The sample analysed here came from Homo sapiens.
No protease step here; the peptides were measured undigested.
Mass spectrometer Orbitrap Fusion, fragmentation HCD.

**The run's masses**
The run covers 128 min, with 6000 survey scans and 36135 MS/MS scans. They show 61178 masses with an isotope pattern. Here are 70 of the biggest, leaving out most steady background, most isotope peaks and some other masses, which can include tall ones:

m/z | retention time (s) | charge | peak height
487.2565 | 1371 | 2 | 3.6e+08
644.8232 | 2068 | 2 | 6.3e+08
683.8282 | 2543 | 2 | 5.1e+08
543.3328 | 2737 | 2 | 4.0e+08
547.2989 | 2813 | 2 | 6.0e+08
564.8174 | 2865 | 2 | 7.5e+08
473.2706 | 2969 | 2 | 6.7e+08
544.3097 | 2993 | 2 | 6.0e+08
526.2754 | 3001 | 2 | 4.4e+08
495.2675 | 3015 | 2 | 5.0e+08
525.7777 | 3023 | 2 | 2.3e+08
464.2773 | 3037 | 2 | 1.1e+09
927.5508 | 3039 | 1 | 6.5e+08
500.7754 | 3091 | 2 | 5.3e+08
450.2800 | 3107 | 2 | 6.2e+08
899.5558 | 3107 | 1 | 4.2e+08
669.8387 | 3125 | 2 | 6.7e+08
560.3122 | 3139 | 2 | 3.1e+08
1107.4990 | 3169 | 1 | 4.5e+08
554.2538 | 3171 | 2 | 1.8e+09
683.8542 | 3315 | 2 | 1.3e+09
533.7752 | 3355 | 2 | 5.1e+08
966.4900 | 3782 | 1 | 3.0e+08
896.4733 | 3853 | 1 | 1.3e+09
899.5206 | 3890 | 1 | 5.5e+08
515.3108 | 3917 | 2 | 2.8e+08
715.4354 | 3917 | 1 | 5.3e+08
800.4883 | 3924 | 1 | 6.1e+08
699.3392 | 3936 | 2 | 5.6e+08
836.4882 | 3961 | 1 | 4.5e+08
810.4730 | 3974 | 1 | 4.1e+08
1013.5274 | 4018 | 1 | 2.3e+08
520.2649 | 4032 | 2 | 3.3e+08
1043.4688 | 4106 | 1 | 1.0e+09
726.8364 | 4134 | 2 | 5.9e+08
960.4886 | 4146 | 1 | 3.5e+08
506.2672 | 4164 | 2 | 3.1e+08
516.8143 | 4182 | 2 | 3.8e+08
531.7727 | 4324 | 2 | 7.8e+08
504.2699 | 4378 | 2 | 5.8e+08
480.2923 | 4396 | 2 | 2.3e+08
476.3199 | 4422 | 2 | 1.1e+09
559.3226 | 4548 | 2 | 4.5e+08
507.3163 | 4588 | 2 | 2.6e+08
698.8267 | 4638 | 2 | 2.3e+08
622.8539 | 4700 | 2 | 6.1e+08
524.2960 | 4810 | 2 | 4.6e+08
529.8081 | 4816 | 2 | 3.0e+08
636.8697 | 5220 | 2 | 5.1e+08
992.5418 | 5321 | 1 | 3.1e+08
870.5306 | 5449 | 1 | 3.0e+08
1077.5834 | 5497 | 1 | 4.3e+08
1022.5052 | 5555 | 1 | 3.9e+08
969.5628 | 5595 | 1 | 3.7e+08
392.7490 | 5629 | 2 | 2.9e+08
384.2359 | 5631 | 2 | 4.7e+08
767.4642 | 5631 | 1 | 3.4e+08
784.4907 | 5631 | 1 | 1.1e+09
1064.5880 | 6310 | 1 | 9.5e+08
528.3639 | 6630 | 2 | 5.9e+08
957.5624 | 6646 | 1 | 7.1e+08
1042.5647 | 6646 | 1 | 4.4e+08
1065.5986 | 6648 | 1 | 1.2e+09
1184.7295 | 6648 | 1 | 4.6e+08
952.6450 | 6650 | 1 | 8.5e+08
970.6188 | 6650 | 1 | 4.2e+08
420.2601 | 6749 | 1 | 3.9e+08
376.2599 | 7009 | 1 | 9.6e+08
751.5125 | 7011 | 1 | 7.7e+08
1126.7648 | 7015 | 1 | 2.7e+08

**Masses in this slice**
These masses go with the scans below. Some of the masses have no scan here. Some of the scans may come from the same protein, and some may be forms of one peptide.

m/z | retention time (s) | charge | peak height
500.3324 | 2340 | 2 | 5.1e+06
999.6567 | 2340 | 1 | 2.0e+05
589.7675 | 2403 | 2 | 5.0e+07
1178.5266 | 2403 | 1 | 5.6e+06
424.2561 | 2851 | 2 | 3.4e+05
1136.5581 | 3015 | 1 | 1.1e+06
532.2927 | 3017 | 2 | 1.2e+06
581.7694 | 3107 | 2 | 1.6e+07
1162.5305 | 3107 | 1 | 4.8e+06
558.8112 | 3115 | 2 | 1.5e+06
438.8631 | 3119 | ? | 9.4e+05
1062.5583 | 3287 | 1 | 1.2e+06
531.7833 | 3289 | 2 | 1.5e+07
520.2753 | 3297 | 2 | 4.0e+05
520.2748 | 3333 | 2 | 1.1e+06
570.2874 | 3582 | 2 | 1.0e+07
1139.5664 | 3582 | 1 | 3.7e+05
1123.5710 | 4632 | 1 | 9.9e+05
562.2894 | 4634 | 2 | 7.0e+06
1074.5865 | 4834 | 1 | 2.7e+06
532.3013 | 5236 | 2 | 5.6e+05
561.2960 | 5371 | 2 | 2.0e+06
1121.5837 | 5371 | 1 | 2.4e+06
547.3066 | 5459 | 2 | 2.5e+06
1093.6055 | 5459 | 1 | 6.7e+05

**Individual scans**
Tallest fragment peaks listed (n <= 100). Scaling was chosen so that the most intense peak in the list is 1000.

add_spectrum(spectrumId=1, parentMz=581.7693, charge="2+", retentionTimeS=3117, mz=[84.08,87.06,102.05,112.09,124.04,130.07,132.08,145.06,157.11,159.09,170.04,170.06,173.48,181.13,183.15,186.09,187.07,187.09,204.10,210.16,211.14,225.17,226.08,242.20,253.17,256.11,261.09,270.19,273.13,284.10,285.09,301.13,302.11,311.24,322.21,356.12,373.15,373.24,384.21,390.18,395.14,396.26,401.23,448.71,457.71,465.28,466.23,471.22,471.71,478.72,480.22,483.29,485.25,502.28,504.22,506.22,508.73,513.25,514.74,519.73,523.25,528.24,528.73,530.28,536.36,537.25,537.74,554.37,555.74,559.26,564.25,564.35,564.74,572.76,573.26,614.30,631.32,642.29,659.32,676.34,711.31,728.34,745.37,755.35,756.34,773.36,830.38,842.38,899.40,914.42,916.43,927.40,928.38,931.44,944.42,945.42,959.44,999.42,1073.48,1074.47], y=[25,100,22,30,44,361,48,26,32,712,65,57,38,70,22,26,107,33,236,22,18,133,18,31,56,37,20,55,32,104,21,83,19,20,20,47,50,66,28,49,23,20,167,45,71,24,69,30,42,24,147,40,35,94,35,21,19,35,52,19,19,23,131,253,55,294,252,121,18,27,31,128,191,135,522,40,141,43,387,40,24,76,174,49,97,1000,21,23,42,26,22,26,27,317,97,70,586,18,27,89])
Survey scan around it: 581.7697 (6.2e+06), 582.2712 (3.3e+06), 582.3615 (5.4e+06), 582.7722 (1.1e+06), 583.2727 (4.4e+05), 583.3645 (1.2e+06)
Peak labels: {"204.10": "y2+ +NA", "390.18": "y3+ +W", "504.22": "y4+ +N", "270.19": "b2+ +RL", "401.23": "b3+ +M", "530.28": "b4+ +E", "659.32": "b5+ +E", "773.36": "b6+ +N", "959.44": "b7+ +W", "480.22": "b7++", "1073.48": "b8+ +N", "537.25": "b8++", "186.09": "y2-H2O+", "187.07": "y2-NH3+", "373.15": "y3-NH3+", "253.17": "b2-NH3+", "384.21": "b3-NH3+", "513.25": "b4-NH3+", "642.29": "b5-NH3+", "755.35": "b6-H2O+", "756.34": "b6-NH3+", "471.22": "b7-H2O++", "471.71": "b7-NH3++", "528.24": "b8-H2O++", "528.73": "b8-NH3++", "242.20": "a2+", "373.24": "a3+", "502.28": "a4+", "631.32": "a5+", "745.37": "a6+", "931.44": "a7+", "572.76": "precursor-H2O++", "573.26": "precursor-NH3++", "261.09": "int(ME)", "273.13": "int(NW-CO)", "301.13": "int(NW)", "87.06": "imm. N", "102.05": "imm. E", "112.09": "imm. R-NH3", "159.09": "imm. W"}
Match: RLMEENWNA
Confidence: secure, 99%
Source protein: Zona pellucida sperm-binding protein 3 (ZP3, P21754)

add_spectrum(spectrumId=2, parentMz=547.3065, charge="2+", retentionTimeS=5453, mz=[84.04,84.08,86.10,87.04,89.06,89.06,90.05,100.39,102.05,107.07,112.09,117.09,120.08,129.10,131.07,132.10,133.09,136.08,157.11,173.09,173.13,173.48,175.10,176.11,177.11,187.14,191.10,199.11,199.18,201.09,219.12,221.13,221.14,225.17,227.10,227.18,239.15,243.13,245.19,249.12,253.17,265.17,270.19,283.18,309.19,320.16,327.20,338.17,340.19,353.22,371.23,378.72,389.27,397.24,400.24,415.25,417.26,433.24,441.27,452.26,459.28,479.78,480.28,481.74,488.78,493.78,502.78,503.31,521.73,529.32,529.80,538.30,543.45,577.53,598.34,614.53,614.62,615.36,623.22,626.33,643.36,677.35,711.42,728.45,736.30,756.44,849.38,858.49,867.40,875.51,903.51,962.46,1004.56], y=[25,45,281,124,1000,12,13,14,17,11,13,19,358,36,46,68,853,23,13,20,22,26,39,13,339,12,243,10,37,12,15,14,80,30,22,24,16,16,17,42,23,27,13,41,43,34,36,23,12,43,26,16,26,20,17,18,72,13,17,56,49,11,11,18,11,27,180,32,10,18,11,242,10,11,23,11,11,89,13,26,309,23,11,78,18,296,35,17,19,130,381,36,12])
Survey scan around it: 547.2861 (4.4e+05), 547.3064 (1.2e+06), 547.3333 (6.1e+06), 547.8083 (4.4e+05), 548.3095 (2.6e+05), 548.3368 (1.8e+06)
Peak labels: {"90.05": "y1+ +A", "191.10": "y2+ +T", "338.17": "y3+ +F", "677.35": "y6+ +PEL", "270.19": "b2+ +RL", "417.26": "b3+ +F", "643.36": "b5+ +PE", "756.44": "b6+ +L", "378.72": "b6++", "903.51": "b7+ +F", "452.26": "b7++", "1004.56": "b8+ +T", "502.78": "b8++", "173.09": "y2-H2O+", "320.16": "y3-H2O+", "433.24": "y4-H2O+", "253.17": "b2-NH3+", "400.24": "b3-NH3+", "626.33": "b5-NH3+", "493.78": "b8-H2O++", "389.27": "a3+", "615.36": "a5+", "728.45": "a6+", "875.51": "a7+", "538.30": "precursor-H2O++", "340.19": "int(PEL)", "84.04": "imm. E-H2O", "86.10": "imm. L/I", "102.05": "imm. E", "112.09": "imm. R-NH3", "120.08": "imm. F"}
Match: RLFPELFTA
Confidence: secure, 99%
Source protein: BEN domain-containing protein 3 (BEND3, Q5T5X7)

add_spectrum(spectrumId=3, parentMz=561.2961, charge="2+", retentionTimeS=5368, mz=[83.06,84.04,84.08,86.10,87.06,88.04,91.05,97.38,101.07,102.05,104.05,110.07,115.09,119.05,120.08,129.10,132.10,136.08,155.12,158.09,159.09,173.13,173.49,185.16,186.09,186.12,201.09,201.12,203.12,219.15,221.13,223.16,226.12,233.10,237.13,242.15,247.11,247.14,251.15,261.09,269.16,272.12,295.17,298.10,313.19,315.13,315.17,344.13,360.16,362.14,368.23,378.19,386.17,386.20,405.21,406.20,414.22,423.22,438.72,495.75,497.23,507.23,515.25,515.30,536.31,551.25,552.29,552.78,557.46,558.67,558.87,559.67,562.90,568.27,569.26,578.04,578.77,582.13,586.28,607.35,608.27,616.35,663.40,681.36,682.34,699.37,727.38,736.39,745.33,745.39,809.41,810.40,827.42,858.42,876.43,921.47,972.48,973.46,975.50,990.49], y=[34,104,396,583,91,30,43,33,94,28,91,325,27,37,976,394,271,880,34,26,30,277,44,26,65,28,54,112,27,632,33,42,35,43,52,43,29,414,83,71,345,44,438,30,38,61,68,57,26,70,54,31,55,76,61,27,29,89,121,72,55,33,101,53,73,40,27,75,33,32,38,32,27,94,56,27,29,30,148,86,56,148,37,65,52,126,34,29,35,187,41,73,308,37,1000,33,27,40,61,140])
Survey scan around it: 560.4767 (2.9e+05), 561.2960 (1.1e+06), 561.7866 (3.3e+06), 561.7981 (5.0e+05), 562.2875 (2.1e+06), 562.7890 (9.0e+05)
Peak labels: {"132.10": "y1+ +L", "295.17": "y2+ +Y", "423.22": "y3+ +Q", "536.31": "y4+ +L", "607.35": "y5+ +A", "736.39": "y6+ +E", "921.47": "y8+ +NA", "201.12": "b2+ +SL", "315.17": "b3+ +N", "386.20": "b4+ +A", "515.25": "b5+ +E", "586.28": "b6+ +A", "699.37": "b7+ +L", "827.42": "b8+ +Q", "990.49": "b9+ +Y", "405.21": "y3-H2O+", "406.20": "y3-NH3+", "497.23": "b5-H2O+", "568.27": "b6-H2O+", "569.26": "b6-NH3+", "681.36": "b7-H2O+", "682.34": "b7-NH3+", "809.41": "b8-H2O+", "810.40": "b8-NH3+", "972.48": "b9-H2O+", "973.46": "b9-NH3+", "173.13": "a2+", "552.29": "precursor-H2O++", "552.78": "precursor-NH3++", "272.12": "int(AEA)", "313.19": "int(ALQ)", "315.13": "int(NAE)", "386.17": "int(NAEA)", "84.04": "imm. E-H2O", "86.10": "imm. L/I", "87.06": "imm. N", "101.07": "imm. Q", "102.05": "imm. E", "136.08": "imm. Y"}
Match: SLNAEALQYL
Confidence: secure, 99%
Source protein: Exportin-2 (CSE1L, P55060)
Probably co-isolated: FVMETFVHL [z=2] - b2+ 247.14, y2+ 269.16, y3+ 368.23, b3+ 378.19, b4+ 507.23, y4+ 515.30, b5+ 608.27, y5+ 616.35, y6+ 745.39, y7+ 876.43, y8+ 975.50

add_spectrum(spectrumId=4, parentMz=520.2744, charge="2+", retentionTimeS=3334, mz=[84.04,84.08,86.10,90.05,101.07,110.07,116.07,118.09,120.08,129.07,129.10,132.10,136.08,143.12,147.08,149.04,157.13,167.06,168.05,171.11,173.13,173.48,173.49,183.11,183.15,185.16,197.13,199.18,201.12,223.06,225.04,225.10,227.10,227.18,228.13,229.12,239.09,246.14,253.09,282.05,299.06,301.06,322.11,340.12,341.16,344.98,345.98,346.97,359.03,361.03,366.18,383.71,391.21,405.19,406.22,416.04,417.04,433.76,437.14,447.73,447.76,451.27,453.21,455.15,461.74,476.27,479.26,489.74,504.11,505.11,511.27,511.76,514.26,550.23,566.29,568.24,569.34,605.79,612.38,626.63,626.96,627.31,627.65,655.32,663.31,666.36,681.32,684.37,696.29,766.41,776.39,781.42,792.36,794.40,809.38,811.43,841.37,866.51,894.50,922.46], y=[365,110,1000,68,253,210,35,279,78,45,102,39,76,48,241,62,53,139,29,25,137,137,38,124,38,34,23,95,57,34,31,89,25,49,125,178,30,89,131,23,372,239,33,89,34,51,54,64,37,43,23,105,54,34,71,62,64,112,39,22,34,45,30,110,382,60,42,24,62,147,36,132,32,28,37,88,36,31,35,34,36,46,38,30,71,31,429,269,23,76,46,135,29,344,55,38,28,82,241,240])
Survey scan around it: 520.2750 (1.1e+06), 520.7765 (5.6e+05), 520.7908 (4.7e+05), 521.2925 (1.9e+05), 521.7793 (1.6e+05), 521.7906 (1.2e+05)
Peak labels: {"118.09": "y1+ +V", "246.14": "y2+ +Q", "227.18": "b2+ +LL", "479.26": "b4+ +DH", "566.29": "b5+ +S", "681.32": "b6+ +D", "341.16": "b6++", "794.40": "b7+ +I", "922.46": "b8+ +Q", "461.74": "b8++", "228.13": "y2-H2O+", "229.12": "y2-NH3+", "663.31": "b6-H2O+", "776.39": "b7-H2O+", "199.18": "a2+", "451.27": "a4+", "766.41": "a7+", "511.27": "precursor-H2O++", "511.76": "precursor-NH3++", "322.11": "int(DHS-H2O)", "340.12": "int(DHS)", "366.18": "int(LDH)", "455.15": "int(DHSD)", "84.04": "imm. Q-NH3", "86.10": "imm. L/I", "101.07": "imm. Q", "110.07": "imm. H"}
Match: LLDHSDIQV
Confidence: probable, 95%
Source protein: E3 ubiquitin-protein ligase HERC2 (HERC2, O95714)

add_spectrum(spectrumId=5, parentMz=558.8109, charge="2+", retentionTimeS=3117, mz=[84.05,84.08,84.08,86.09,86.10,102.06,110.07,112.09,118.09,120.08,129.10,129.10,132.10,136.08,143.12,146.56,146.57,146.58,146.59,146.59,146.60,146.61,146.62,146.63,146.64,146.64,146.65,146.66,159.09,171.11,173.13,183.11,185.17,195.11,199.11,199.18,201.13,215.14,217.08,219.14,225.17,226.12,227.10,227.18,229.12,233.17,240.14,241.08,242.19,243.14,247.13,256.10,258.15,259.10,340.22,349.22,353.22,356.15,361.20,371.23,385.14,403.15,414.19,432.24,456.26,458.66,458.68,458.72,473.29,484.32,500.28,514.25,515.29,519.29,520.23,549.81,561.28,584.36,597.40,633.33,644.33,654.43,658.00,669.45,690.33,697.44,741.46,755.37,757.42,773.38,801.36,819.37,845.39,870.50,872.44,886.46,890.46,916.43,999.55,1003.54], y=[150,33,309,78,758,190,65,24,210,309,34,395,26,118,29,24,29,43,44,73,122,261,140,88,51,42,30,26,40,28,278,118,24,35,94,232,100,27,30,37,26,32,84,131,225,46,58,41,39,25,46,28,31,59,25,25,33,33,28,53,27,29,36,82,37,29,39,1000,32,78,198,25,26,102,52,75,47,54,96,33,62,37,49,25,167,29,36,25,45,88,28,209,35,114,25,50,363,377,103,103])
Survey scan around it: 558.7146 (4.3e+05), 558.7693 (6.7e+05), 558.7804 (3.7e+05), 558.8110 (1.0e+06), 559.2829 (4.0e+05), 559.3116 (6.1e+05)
Peak labels: {"118.09": "y1+ +V", "247.13": "y2+ +E", "520.23": "y5+ +GSE", "890.46": "y8+ +KEL", "1003.54": "y9+ +L", "227.18": "b2+ +IL", "484.32": "b4+ +KE", "597.40": "b5+ +L", "654.43": "b6+ +G", "741.46": "b7+ +S", "371.23": "b7++", "870.50": "b8+ +E", "999.55": "b9+ +E", "500.28": "b9++", "229.12": "y2-H2O+", "872.44": "y8-H2O+", "199.18": "a2+", "549.81": "precursor-H2O++", "240.14": "int(LGS-H2O)", "258.15": "int(LGS)", "403.15": "int(GSEE)", "84.05": "imm. E-H2O", "84.08": "imm. K-NH3", "86.10": "imm. L/I", "102.06": "imm. E"}
Match: ILKELGSEEV
Confidence: secure, 99%
Source protein: Zinc finger and BTB domain-containing protein 14 (ZBTB14, O43829)

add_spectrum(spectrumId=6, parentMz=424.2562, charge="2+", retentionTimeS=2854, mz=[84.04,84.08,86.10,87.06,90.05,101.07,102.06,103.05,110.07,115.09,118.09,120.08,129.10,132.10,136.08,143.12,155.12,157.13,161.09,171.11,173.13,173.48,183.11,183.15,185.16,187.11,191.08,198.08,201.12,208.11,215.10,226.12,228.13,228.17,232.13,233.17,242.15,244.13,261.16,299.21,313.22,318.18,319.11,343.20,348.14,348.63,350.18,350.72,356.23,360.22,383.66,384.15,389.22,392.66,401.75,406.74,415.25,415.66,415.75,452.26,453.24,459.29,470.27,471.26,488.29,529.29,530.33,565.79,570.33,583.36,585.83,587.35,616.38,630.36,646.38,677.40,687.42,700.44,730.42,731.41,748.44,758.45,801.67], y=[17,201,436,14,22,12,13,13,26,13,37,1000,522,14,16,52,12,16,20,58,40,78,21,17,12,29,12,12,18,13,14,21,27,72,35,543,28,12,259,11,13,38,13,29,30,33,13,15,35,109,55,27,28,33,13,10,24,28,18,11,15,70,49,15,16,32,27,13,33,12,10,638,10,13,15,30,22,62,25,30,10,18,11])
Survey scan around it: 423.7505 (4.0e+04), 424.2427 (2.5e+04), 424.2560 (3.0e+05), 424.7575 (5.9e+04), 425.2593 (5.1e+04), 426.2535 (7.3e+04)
Peak labels: {"118.09": "y1+ +V", "232.13": "y2+ +N", "360.22": "y3+ +K", "459.29": "y4+ +V", "530.33": "y5+ +A", "587.35": "y6+ +G", "700.44": "y7+ +L", "350.72": "y7++", "261.16": "b2+ +FL", "318.18": "b3+ +G", "389.22": "b4+ +A", "488.29": "b5+ +V", "616.38": "b6+ +K", "730.42": "b7+ +N", "215.10": "y2-NH3+", "343.20": "y3-NH3+", "570.33": "y6-NH3+", "470.27": "b5-H2O+", "233.17": "a2+", "415.25": "precursor-H2O++", "415.75": "precursor-NH3++", "143.12": "int(LG-CO)", "171.11": "int(LG)", "228.13": "int(GAV)", "228.17": "int(VK)", "242.15": "int(LGA)", "299.21": "int(AVK)", "356.23": "int(GAVK)", "84.08": "imm. K-NH3", "86.10": "imm. L/I", "87.06": "imm. N", "120.08": "imm. F"}
Match: FLGAVKNV
Confidence: secure, 98%
Source protein: Epsilon-sarcoglycan (SGCE, O43556)

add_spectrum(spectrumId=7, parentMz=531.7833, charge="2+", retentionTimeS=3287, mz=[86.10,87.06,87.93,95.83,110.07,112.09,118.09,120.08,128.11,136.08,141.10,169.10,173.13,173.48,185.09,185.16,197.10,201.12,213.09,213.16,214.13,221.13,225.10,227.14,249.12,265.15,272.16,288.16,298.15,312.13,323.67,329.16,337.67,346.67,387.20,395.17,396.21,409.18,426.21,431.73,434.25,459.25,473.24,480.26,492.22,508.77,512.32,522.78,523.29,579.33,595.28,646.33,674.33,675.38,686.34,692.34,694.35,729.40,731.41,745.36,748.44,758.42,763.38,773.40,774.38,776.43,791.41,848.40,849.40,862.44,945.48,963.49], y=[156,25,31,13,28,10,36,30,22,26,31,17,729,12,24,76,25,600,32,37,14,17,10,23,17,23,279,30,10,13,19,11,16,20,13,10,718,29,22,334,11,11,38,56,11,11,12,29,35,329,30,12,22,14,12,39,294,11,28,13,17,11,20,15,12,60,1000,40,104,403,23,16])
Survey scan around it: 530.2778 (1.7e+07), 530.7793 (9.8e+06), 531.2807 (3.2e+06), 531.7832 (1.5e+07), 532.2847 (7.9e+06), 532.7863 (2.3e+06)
Peak labels: {"118.09": "y1+ +V", "265.15": "y2+ +F", "579.33": "y5+ +GRT", "694.35": "y6+ +D", "791.41": "y7+ +P", "396.21": "y7++", "862.44": "y8+ +A", "431.73": "y8++", "201.12": "b2+ +SL", "272.16": "b3+ +A", "945.48": "b9+", "473.24": "b9++", "773.40": "y7-H2O+", "774.38": "y7-NH3+", "387.20": "y7-H2O++", "173.13": "a2+", "522.78": "precursor-H2O++", "141.10": "int(AP-CO)", "169.10": "int(AP)", "185.09": "int(PD-CO)", "213.09": "int(PD)", "214.13": "int(GR)", "221.13": "int(TF-CO)", "249.12": "int(TF)", "329.16": "int(DGR)", "426.21": "int(PDGR)", "674.33": "int(PDGRTF)", "86.10": "imm. L/I", "112.09": "imm. R-NH3", "120.08": "imm. F"}
Match: SLAPDGRTFV
Confidence: secure, 99%
Source protein: Guanine nucleotide-binding protein G(I)/G(S)/G(T) subunit beta-2 (GNB2, P62879)
Probably co-isolated: RLLEYTPTA [z=2] - y3+ 288.16, b4+ 512.32, b5+ 675.38, b6+ 776.43

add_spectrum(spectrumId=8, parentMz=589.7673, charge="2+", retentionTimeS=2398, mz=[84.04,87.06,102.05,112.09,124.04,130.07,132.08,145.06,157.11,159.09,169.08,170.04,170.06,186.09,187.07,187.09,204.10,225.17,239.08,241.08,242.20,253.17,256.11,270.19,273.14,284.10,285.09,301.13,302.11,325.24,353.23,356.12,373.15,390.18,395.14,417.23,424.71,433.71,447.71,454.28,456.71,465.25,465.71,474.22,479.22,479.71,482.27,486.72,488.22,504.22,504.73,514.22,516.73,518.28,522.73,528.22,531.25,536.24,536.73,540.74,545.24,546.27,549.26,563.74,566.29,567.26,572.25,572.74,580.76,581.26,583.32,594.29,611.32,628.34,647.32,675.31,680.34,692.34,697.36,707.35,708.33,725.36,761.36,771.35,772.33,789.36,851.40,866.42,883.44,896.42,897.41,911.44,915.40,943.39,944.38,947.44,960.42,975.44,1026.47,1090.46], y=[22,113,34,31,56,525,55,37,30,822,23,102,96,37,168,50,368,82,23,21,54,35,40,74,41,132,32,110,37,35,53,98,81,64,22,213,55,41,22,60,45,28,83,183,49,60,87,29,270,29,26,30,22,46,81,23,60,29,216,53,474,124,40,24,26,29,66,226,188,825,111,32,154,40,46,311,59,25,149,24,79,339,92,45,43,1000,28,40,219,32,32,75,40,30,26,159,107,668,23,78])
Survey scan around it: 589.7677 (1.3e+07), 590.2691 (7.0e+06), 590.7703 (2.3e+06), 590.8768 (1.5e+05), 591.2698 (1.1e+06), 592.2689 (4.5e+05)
Against scan 1, this peptide measures about 16.00 Da heavier. Shared peaks include scan 1's b2+, y2+, y3+ and y4+. Shifted by that mass: that scan's b3+ to 417.23, b4+ to 546.27, b5+ to 675.31, b6+ to 789.36, b7+ to 975.44.
Peak labels: {"204.10": "y2+ +NA", "390.18": "y3+ +W", "504.22": "y4+ +N", "270.19": "b2+ +RL", "417.23": "b3+ +M(ox)", "546.27": "b4+ +E", "675.31": "b5+ +E", "789.36": "b6+ +N", "975.44": "b7+ +W", "488.22": "b7++", "545.24": "b8++ +N", "186.09": "y2-H2O+", "187.07": "y2-NH3+", "373.15": "y3-NH3+", "253.17": "b2-NH3+", "353.23": "b3-CH4SO+", "482.27": "b4-CH4SO+", "611.32": "b5-CH4SO+", "725.36": "b6-CH4SO+", "771.35": "b6-H2O+", "772.33": "b6-NH3+", "911.44": "b7-CH4SO+", "479.22": "b7-H2O++", "479.71": "b7-NH3++", "536.24": "b8-H2O++", "536.73": "b8-NH3++", "242.20": "a2+", "518.28": "a4+", "647.32": "a5+", "761.36": "a6+", "947.44": "a7+", "580.76": "precursor-H2O++", "581.26": "precursor-NH3++", "273.14": "int(NW-CO)", "301.13": "int(NW)", "84.04": "imm. E-H2O", "87.06": "imm. N", "102.05": "imm. E", "112.09": "imm. R-NH3", "159.09": "imm. W"}
Match: RLM(ox)EENWNA
Confidence: secure, 99%
Source protein: Zona pellucida sperm-binding protein 3 (ZP3, P21754)

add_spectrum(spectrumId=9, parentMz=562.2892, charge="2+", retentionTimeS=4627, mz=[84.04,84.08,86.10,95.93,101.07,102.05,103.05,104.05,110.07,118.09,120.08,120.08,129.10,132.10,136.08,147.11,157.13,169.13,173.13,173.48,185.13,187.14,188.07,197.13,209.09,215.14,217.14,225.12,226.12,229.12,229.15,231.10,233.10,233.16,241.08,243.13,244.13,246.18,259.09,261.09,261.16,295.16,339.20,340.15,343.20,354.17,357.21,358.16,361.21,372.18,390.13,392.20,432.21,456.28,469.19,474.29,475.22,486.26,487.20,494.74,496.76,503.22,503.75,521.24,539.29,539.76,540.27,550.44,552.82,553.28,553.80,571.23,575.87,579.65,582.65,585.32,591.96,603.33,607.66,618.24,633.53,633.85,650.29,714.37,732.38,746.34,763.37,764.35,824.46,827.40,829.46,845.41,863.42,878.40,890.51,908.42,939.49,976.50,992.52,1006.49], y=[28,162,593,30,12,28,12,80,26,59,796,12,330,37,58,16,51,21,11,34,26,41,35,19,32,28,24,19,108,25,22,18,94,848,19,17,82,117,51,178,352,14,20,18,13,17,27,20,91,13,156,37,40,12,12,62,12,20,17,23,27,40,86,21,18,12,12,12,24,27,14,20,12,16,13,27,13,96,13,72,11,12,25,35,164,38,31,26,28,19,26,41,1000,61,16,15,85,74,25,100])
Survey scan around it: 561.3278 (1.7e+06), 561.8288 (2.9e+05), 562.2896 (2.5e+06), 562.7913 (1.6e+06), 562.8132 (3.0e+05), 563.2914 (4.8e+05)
Peak labels: {"118.09": "y1+ +V", "246.18": "y2+ +K", "361.21": "y3+ +D", "474.29": "y4+ +L", "603.33": "y5+ +E", "732.38": "y6+ +E", "863.42": "y7+ +M", "432.21": "y7++", "976.50": "y8+ +I", "261.16": "b2+ +FI", "392.20": "b3+ +M", "521.24": "b4+ +E", "650.29": "b5+ +E", "763.37": "b6+ +L", "878.40": "b7+ +D", "1006.49": "b8+ +K", "503.75": "b8++", "229.15": "y2-NH3+", "343.20": "y3-H2O+", "456.28": "y4-H2O+", "585.32": "y5-H2O+", "714.37": "y6-H2O+", "845.41": "y7-H2O+", "494.74": "b8-H2O++", "233.16": "a2+", "553.28": "precursor-H2O++", "215.14": "int(EL-CO)", "225.12": "int(EL-H2O)", "229.12": "int(LD)", "231.10": "int(EE-CO)", "233.10": "int(ME-CO)", "241.08": "int(EE-H2O)", "243.13": "int(EL)", "244.13": "int(DK)", "259.09": "int(EE)", "261.09": "int(ME)", "340.15": "int(ELD-H2O)", "354.17": "int(EEL-H2O)", "357.21": "int(LDK)", "358.16": "int(ELD)", "372.18": "int(EEL)", "390.13": "int(MEE)", "486.26": "int(ELDK)", "487.20": "int(EELD)", "503.22": "int(IMEE)", "84.04": "imm. E-H2O", "84.08": "imm. K-NH3", "86.10": "imm. L/I", "102.05": "imm. E", "104.05": "imm. M", "120.08": "imm. F"}
Match: FIMEELDKV
Confidence: secure, 99%
Source protein: Pannexin-1 (PANX1, Q96RD7)
Probably co-isolated: ALDYRPLYL [z=2] - y1+ 132.10, b2+ 185.13, y2+ 295.16, y6+ 824.46, b7+ 829.46, y7+ 939.49, b8+ 992.52

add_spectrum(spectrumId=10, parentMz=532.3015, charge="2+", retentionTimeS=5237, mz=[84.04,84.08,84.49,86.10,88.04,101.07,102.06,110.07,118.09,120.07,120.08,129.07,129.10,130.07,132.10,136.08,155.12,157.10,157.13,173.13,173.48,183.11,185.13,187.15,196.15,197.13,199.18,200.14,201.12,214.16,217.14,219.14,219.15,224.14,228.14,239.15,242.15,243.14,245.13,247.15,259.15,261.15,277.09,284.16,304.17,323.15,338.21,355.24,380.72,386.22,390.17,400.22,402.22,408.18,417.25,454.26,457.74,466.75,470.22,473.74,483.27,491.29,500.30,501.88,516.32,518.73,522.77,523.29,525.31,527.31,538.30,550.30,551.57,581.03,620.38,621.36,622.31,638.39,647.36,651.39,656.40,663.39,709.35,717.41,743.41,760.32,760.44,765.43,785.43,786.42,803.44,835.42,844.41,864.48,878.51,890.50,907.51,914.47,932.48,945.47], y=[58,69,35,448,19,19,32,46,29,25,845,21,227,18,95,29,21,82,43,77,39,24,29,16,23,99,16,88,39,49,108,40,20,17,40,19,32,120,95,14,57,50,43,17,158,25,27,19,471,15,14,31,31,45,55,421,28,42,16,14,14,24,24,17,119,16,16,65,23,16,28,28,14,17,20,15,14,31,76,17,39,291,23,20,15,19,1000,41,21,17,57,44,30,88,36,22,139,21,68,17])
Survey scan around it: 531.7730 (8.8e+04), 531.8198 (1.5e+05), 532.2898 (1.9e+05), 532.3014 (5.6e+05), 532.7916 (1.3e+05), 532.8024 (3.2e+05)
Peak labels: {"132.10": "y1+ +L", "261.15": "y2+ +E", "417.25": "y3+ +R", "516.32": "y4+ +V", "663.39": "y5+ +F", "760.44": "y6+ +P", "380.72": "y6++", "907.51": "y7+ +F", "454.26": "y7++", "157.10": "b2+ +GV", "304.17": "b3+ +F", "647.36": "b6+ +PFV", "243.14": "y2-H2O+", "400.22": "y3-NH3+", "743.41": "y6-NH3+", "129.10": "a2+", "217.14": "int(FP-CO)", "219.15": "int(VF-CO)", "245.13": "int(FP)", "247.15": "int(VF)", "500.30": "int(PFVR)", "84.04": "imm. E-H2O", "86.10": "imm. L/I", "102.06": "imm. E", "120.08": "imm. F"}
Match: GVFPFVREL
Confidence: secure, 99%
Source protein: 4'-phosphopantetheine phosphatase (PANK4, Q9NVE7)

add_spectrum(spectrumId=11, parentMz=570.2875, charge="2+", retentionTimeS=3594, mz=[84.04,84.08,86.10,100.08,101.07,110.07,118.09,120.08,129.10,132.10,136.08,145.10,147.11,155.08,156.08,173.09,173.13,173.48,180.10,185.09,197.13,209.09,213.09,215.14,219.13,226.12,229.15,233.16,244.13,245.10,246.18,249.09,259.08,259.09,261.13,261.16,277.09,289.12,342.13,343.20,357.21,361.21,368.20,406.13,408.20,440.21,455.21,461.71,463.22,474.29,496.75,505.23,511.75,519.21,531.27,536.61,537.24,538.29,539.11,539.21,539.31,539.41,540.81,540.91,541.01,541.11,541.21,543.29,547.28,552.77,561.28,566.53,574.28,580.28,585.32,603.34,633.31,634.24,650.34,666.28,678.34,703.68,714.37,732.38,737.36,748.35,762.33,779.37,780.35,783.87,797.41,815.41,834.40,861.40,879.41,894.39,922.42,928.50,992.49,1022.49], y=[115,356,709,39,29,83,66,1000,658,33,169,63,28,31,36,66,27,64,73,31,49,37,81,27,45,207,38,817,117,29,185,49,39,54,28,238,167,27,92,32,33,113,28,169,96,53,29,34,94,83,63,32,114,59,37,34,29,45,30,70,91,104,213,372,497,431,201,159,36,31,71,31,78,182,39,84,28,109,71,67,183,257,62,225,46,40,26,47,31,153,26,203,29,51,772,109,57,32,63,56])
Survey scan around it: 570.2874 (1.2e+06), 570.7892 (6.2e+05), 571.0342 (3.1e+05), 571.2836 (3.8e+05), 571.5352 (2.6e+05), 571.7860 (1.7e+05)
Against scan 9, this peptide measures about 16.00 Da heavier. Shared peaks include scan 9's b2+, y1+, y2+, y3+, y4+, y5+ and y6+. Moved by the same mass: that scan's b3+ to 408.20, b4+ to 537.24, b5+ to 666.28, b6+ to 779.37, b7+ to 894.39.
Peak labels: {"118.09": "y1+ +V", "246.18": "y2+ +K", "361.21": "y3+ +D", "474.29": "y4+ +L", "603.34": "y5+ +E", "732.38": "y6+ +E", "879.41": "y7+ +M(ox)", "440.21": "y7++", "992.49": "y8+ +I", "496.75": "y8++", "261.16": "b2+ +FI", "408.20": "b3+ +M(ox)", "537.24": "b4+ +E", "666.28": "b5+ +E", "779.37": "b6+ +L", "894.39": "b7+ +D", "1022.49": "b8+ +K", "511.75": "b8++", "100.08": "y1-H2O+", "229.15": "y2-NH3+", "343.20": "y3-H2O+", "585.32": "y5-H2O+", "714.37": "y6-H2O+", "815.41": "y7-CH4SO+", "861.40": "y7-H2O+", "928.50": "y8-CH4SO+", "233.16": "a2+", "538.29": "precursor-CH4SO++", "561.28": "precursor-H2O++", "244.13": "int(DK)", "249.09": "int(M(ox)E-CO)", "259.08": "int(M(ox)E-H2O)", "259.09": "int(EE)", "261.13": "int(IM(ox))", "277.09": "int(M(ox)E)", "357.21": "int(LDK)", "406.13": "int(M(ox)EE)", "519.21": "int(IM(ox)EE)", "84.04": "imm. E-H2O", "84.08": "imm. K-NH3", "86.10": "imm. L/I", "120.08": "imm. F"}
Match: FIM(ox)EELDKV
Confidence: secure, 99%
Source protein: Pannexin-1 (PANX1, Q96RD7)

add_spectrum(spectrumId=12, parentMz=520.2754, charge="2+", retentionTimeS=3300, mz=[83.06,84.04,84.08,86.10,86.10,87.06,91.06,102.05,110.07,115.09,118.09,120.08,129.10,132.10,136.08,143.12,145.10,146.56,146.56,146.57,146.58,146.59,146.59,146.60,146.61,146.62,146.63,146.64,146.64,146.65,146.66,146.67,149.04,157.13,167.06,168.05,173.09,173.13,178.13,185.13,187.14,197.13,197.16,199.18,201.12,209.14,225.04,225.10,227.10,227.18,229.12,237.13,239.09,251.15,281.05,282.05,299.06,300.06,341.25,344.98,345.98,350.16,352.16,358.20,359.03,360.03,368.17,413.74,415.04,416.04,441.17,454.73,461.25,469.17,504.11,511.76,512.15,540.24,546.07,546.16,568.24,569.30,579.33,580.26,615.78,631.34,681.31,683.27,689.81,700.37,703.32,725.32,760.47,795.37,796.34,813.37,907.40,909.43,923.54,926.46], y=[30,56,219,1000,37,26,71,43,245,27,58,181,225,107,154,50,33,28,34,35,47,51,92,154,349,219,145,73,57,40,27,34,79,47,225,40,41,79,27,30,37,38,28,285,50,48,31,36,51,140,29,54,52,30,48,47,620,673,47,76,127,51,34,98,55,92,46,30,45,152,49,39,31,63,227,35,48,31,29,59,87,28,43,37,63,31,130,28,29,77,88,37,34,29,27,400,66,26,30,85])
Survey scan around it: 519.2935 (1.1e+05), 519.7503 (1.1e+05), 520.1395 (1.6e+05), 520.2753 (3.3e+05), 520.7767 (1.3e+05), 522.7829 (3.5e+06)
Peak labels: {"118.09": "y1+ +V", "813.37": "y7+", "926.46": "y8+ +L", "227.18": "b2+ +LL", "229.12": "y2-NH3+", "795.37": "y7-H2O+", "796.34": "y7-NH3+", "909.43": "y8-NH3+", "454.73": "y8-H2O++", "461.25": "b4-H2O+", "199.18": "a2+", "511.76": "precursor-NH3++", "84.04": "imm. Q-NH3", "86.10": "imm. L/I", "110.07": "imm. H"}
Match: LLDHSDIQV
Confidence: uncertain, 55%
Source protein: E3 ubiquitin-protein ligase HERC2 (HERC2, O95714), if the peptide is right

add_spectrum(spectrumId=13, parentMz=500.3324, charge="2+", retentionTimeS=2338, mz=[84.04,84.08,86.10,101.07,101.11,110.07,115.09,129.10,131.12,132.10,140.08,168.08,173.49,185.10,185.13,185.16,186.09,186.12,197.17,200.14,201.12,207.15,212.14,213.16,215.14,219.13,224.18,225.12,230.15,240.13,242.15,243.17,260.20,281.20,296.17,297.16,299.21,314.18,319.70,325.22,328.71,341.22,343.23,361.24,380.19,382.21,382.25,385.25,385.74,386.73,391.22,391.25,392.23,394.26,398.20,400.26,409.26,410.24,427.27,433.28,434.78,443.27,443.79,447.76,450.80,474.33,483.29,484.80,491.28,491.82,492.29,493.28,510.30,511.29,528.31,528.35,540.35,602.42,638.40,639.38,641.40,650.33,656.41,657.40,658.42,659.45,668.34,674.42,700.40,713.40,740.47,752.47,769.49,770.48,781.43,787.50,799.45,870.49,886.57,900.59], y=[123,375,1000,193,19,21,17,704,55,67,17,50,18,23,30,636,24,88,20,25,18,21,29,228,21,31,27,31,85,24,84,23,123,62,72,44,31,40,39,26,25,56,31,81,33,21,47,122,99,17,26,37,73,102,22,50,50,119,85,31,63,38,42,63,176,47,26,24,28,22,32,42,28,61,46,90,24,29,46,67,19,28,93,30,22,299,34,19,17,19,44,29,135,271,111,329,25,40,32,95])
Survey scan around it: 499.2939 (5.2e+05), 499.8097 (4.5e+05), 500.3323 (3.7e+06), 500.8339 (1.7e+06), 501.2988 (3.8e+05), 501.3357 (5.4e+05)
Peak labels: {"132.10": "y1+ +L", "260.20": "y2+ +K", "361.24": "y3+ +T", "474.33": "y4+ +L", "602.42": "y5+ +K", "659.45": "y6+ +G", "787.50": "y7+ +Q", "394.26": "y7++", "900.59": "y8+ +L", "450.80": "y8++", "213.16": "b2+ +VL", "341.22": "b3+ +Q", "740.47": "b7+", "434.78": "b8++ +K", "243.17": "y2-NH3+", "343.23": "y3-H2O+", "769.49": "y7-H2O+", "770.48": "y7-NH3+", "385.25": "y7-H2O++", "385.74": "y7-NH3++", "185.16": "a2+", "491.82": "precursor-NH3++", "186.09": "int(QG)", "186.12": "int(GK)", "212.14": "int(TK-H2O)", "215.14": "int(LT)", "230.15": "int(TK)", "242.15": "int(LQ)", "299.21": "int(GKL)", "314.18": "int(QGK)", "400.26": "int(GKLT)", "427.27": "int(LQGK)", "84.04": "imm. Q-NH3", "84.08": "imm. K-NH3", "86.10": "imm. L/I", "101.07": "imm. Q", "101.11": "imm. K"}
Match: VLQGKLTKL
Confidence: secure, 99%
Source protein: Plasma membrane calcium-transporting ATPase 3 (ATP2B3, Q16720) (or a close relative)

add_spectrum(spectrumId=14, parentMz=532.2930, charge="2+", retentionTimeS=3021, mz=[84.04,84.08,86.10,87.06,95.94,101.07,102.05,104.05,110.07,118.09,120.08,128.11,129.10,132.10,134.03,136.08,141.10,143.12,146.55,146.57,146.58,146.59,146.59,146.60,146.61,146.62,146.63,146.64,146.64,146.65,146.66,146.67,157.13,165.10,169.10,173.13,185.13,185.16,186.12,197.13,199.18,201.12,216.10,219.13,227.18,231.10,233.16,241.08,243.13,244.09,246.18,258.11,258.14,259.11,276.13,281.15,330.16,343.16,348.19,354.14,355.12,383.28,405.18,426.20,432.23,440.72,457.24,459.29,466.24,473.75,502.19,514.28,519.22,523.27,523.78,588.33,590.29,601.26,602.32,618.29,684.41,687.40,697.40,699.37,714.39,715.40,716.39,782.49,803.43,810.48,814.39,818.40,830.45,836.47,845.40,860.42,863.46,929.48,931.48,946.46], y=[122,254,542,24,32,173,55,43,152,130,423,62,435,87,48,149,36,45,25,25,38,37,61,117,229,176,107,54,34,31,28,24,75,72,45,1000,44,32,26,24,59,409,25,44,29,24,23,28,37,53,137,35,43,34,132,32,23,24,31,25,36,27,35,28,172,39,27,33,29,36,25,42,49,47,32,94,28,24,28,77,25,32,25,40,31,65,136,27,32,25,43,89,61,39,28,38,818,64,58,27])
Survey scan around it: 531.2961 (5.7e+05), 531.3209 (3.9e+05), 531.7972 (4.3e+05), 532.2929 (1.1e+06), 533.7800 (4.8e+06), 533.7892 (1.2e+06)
Peak labels: {"118.09": "y1+ +V", "246.18": "y2+ +K", "459.29": "y4+ +NV", "588.33": "y5+ +E", "716.39": "y6+ +Q", "863.46": "y7+ +F", "432.23": "y7++", "201.12": "b2+ +TV", "348.19": "b3+ +F", "818.40": "b7+", "473.75": "b8++ +K", "699.37": "y6-NH3+", "173.13": "a2+", "523.78": "precursor-NH3++", "216.10": "int(EN-CO)", "244.09": "int(EN)", "258.11": "int(QE)", "276.13": "int(FQ)", "343.16": "int(ENV)", "405.18": "int(FQE)", "519.22": "int(FQEN)", "84.04": "imm. E-H2O", "84.08": "imm. K-NH3", "87.06": "imm. N", "101.07": "imm. Q", "102.05": "imm. E", "120.08": "imm. F"}
Match: TVFQENVKV
Confidence: secure, 99%
Source protein: E3 ubiquitin-protein ligase HERC2 (HERC2, O95714)

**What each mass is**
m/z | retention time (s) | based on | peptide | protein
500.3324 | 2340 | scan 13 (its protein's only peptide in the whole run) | VLQGKLTKL | ATP2B3 (or a close relative) (rests on one peptide)
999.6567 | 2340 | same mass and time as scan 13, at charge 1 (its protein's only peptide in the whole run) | VLQGKLTKL | ATP2B3 (or a close relative) (rests on one peptide)
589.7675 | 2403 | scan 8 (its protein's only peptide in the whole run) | RLM(ox)EENWNA | ZP3 (rests on one peptide)
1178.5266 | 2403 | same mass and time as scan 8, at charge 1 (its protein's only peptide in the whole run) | RLM(ox)EENWNA | ZP3 (rests on one peptide)
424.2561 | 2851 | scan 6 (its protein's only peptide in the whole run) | FLGAVKNV | SGCE (rests on one peptide)
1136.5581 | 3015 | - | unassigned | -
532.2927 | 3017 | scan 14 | TVFQENVKV | HERC2
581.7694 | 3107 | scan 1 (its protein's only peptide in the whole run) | RLMEENWNA | ZP3 (rests on one peptide)
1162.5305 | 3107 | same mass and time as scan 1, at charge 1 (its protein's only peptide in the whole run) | RLMEENWNA | ZP3 (rests on one peptide)
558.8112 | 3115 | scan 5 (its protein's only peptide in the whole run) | ILKELGSEEV | ZBTB14 (rests on one peptide)
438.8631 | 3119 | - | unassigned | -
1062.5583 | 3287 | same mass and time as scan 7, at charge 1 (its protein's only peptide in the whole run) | SLAPDGRTFV | GNB2 (rests on one peptide)
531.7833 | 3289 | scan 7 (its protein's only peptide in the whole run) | SLAPDGRTFV | GNB2 (rests on one peptide)
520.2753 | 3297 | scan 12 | LLDHSDIQV (uncertain) | HERC2, if the peptide is right
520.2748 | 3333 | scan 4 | LLDHSDIQV | HERC2
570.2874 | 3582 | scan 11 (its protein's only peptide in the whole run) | FIM(ox)EELDKV | PANX1 (rests on one peptide)
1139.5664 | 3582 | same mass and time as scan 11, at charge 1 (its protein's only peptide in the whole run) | FIM(ox)EELDKV | PANX1 (rests on one peptide)
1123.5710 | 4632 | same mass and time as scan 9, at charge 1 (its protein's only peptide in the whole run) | FIMEELDKV | PANX1 (rests on one peptide)
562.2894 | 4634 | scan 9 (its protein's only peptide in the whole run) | FIMEELDKV | PANX1 (rests on one peptide)
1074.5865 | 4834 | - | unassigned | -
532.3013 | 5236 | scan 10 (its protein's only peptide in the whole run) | GVFPFVREL | PANK4 (rests on one peptide)
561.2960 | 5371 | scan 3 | SLNAEALQYL | CSE1L
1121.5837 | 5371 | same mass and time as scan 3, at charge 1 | SLNAEALQYL | CSE1L
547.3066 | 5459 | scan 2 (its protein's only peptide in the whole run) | RLFPELFTA | BEND3 (rests on one peptide)
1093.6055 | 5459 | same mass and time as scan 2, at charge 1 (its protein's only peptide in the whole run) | RLFPELFTA | BEND3 (rests on one peptide)

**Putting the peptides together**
- Scans 4 and 14: 2 peptides of E3 ubiquitin-protein ligase HERC2 (HERC2, O95714). These scans cover residues 157-165 and 2502-2510 of its 4834 residues. Scan 12 may belong here too.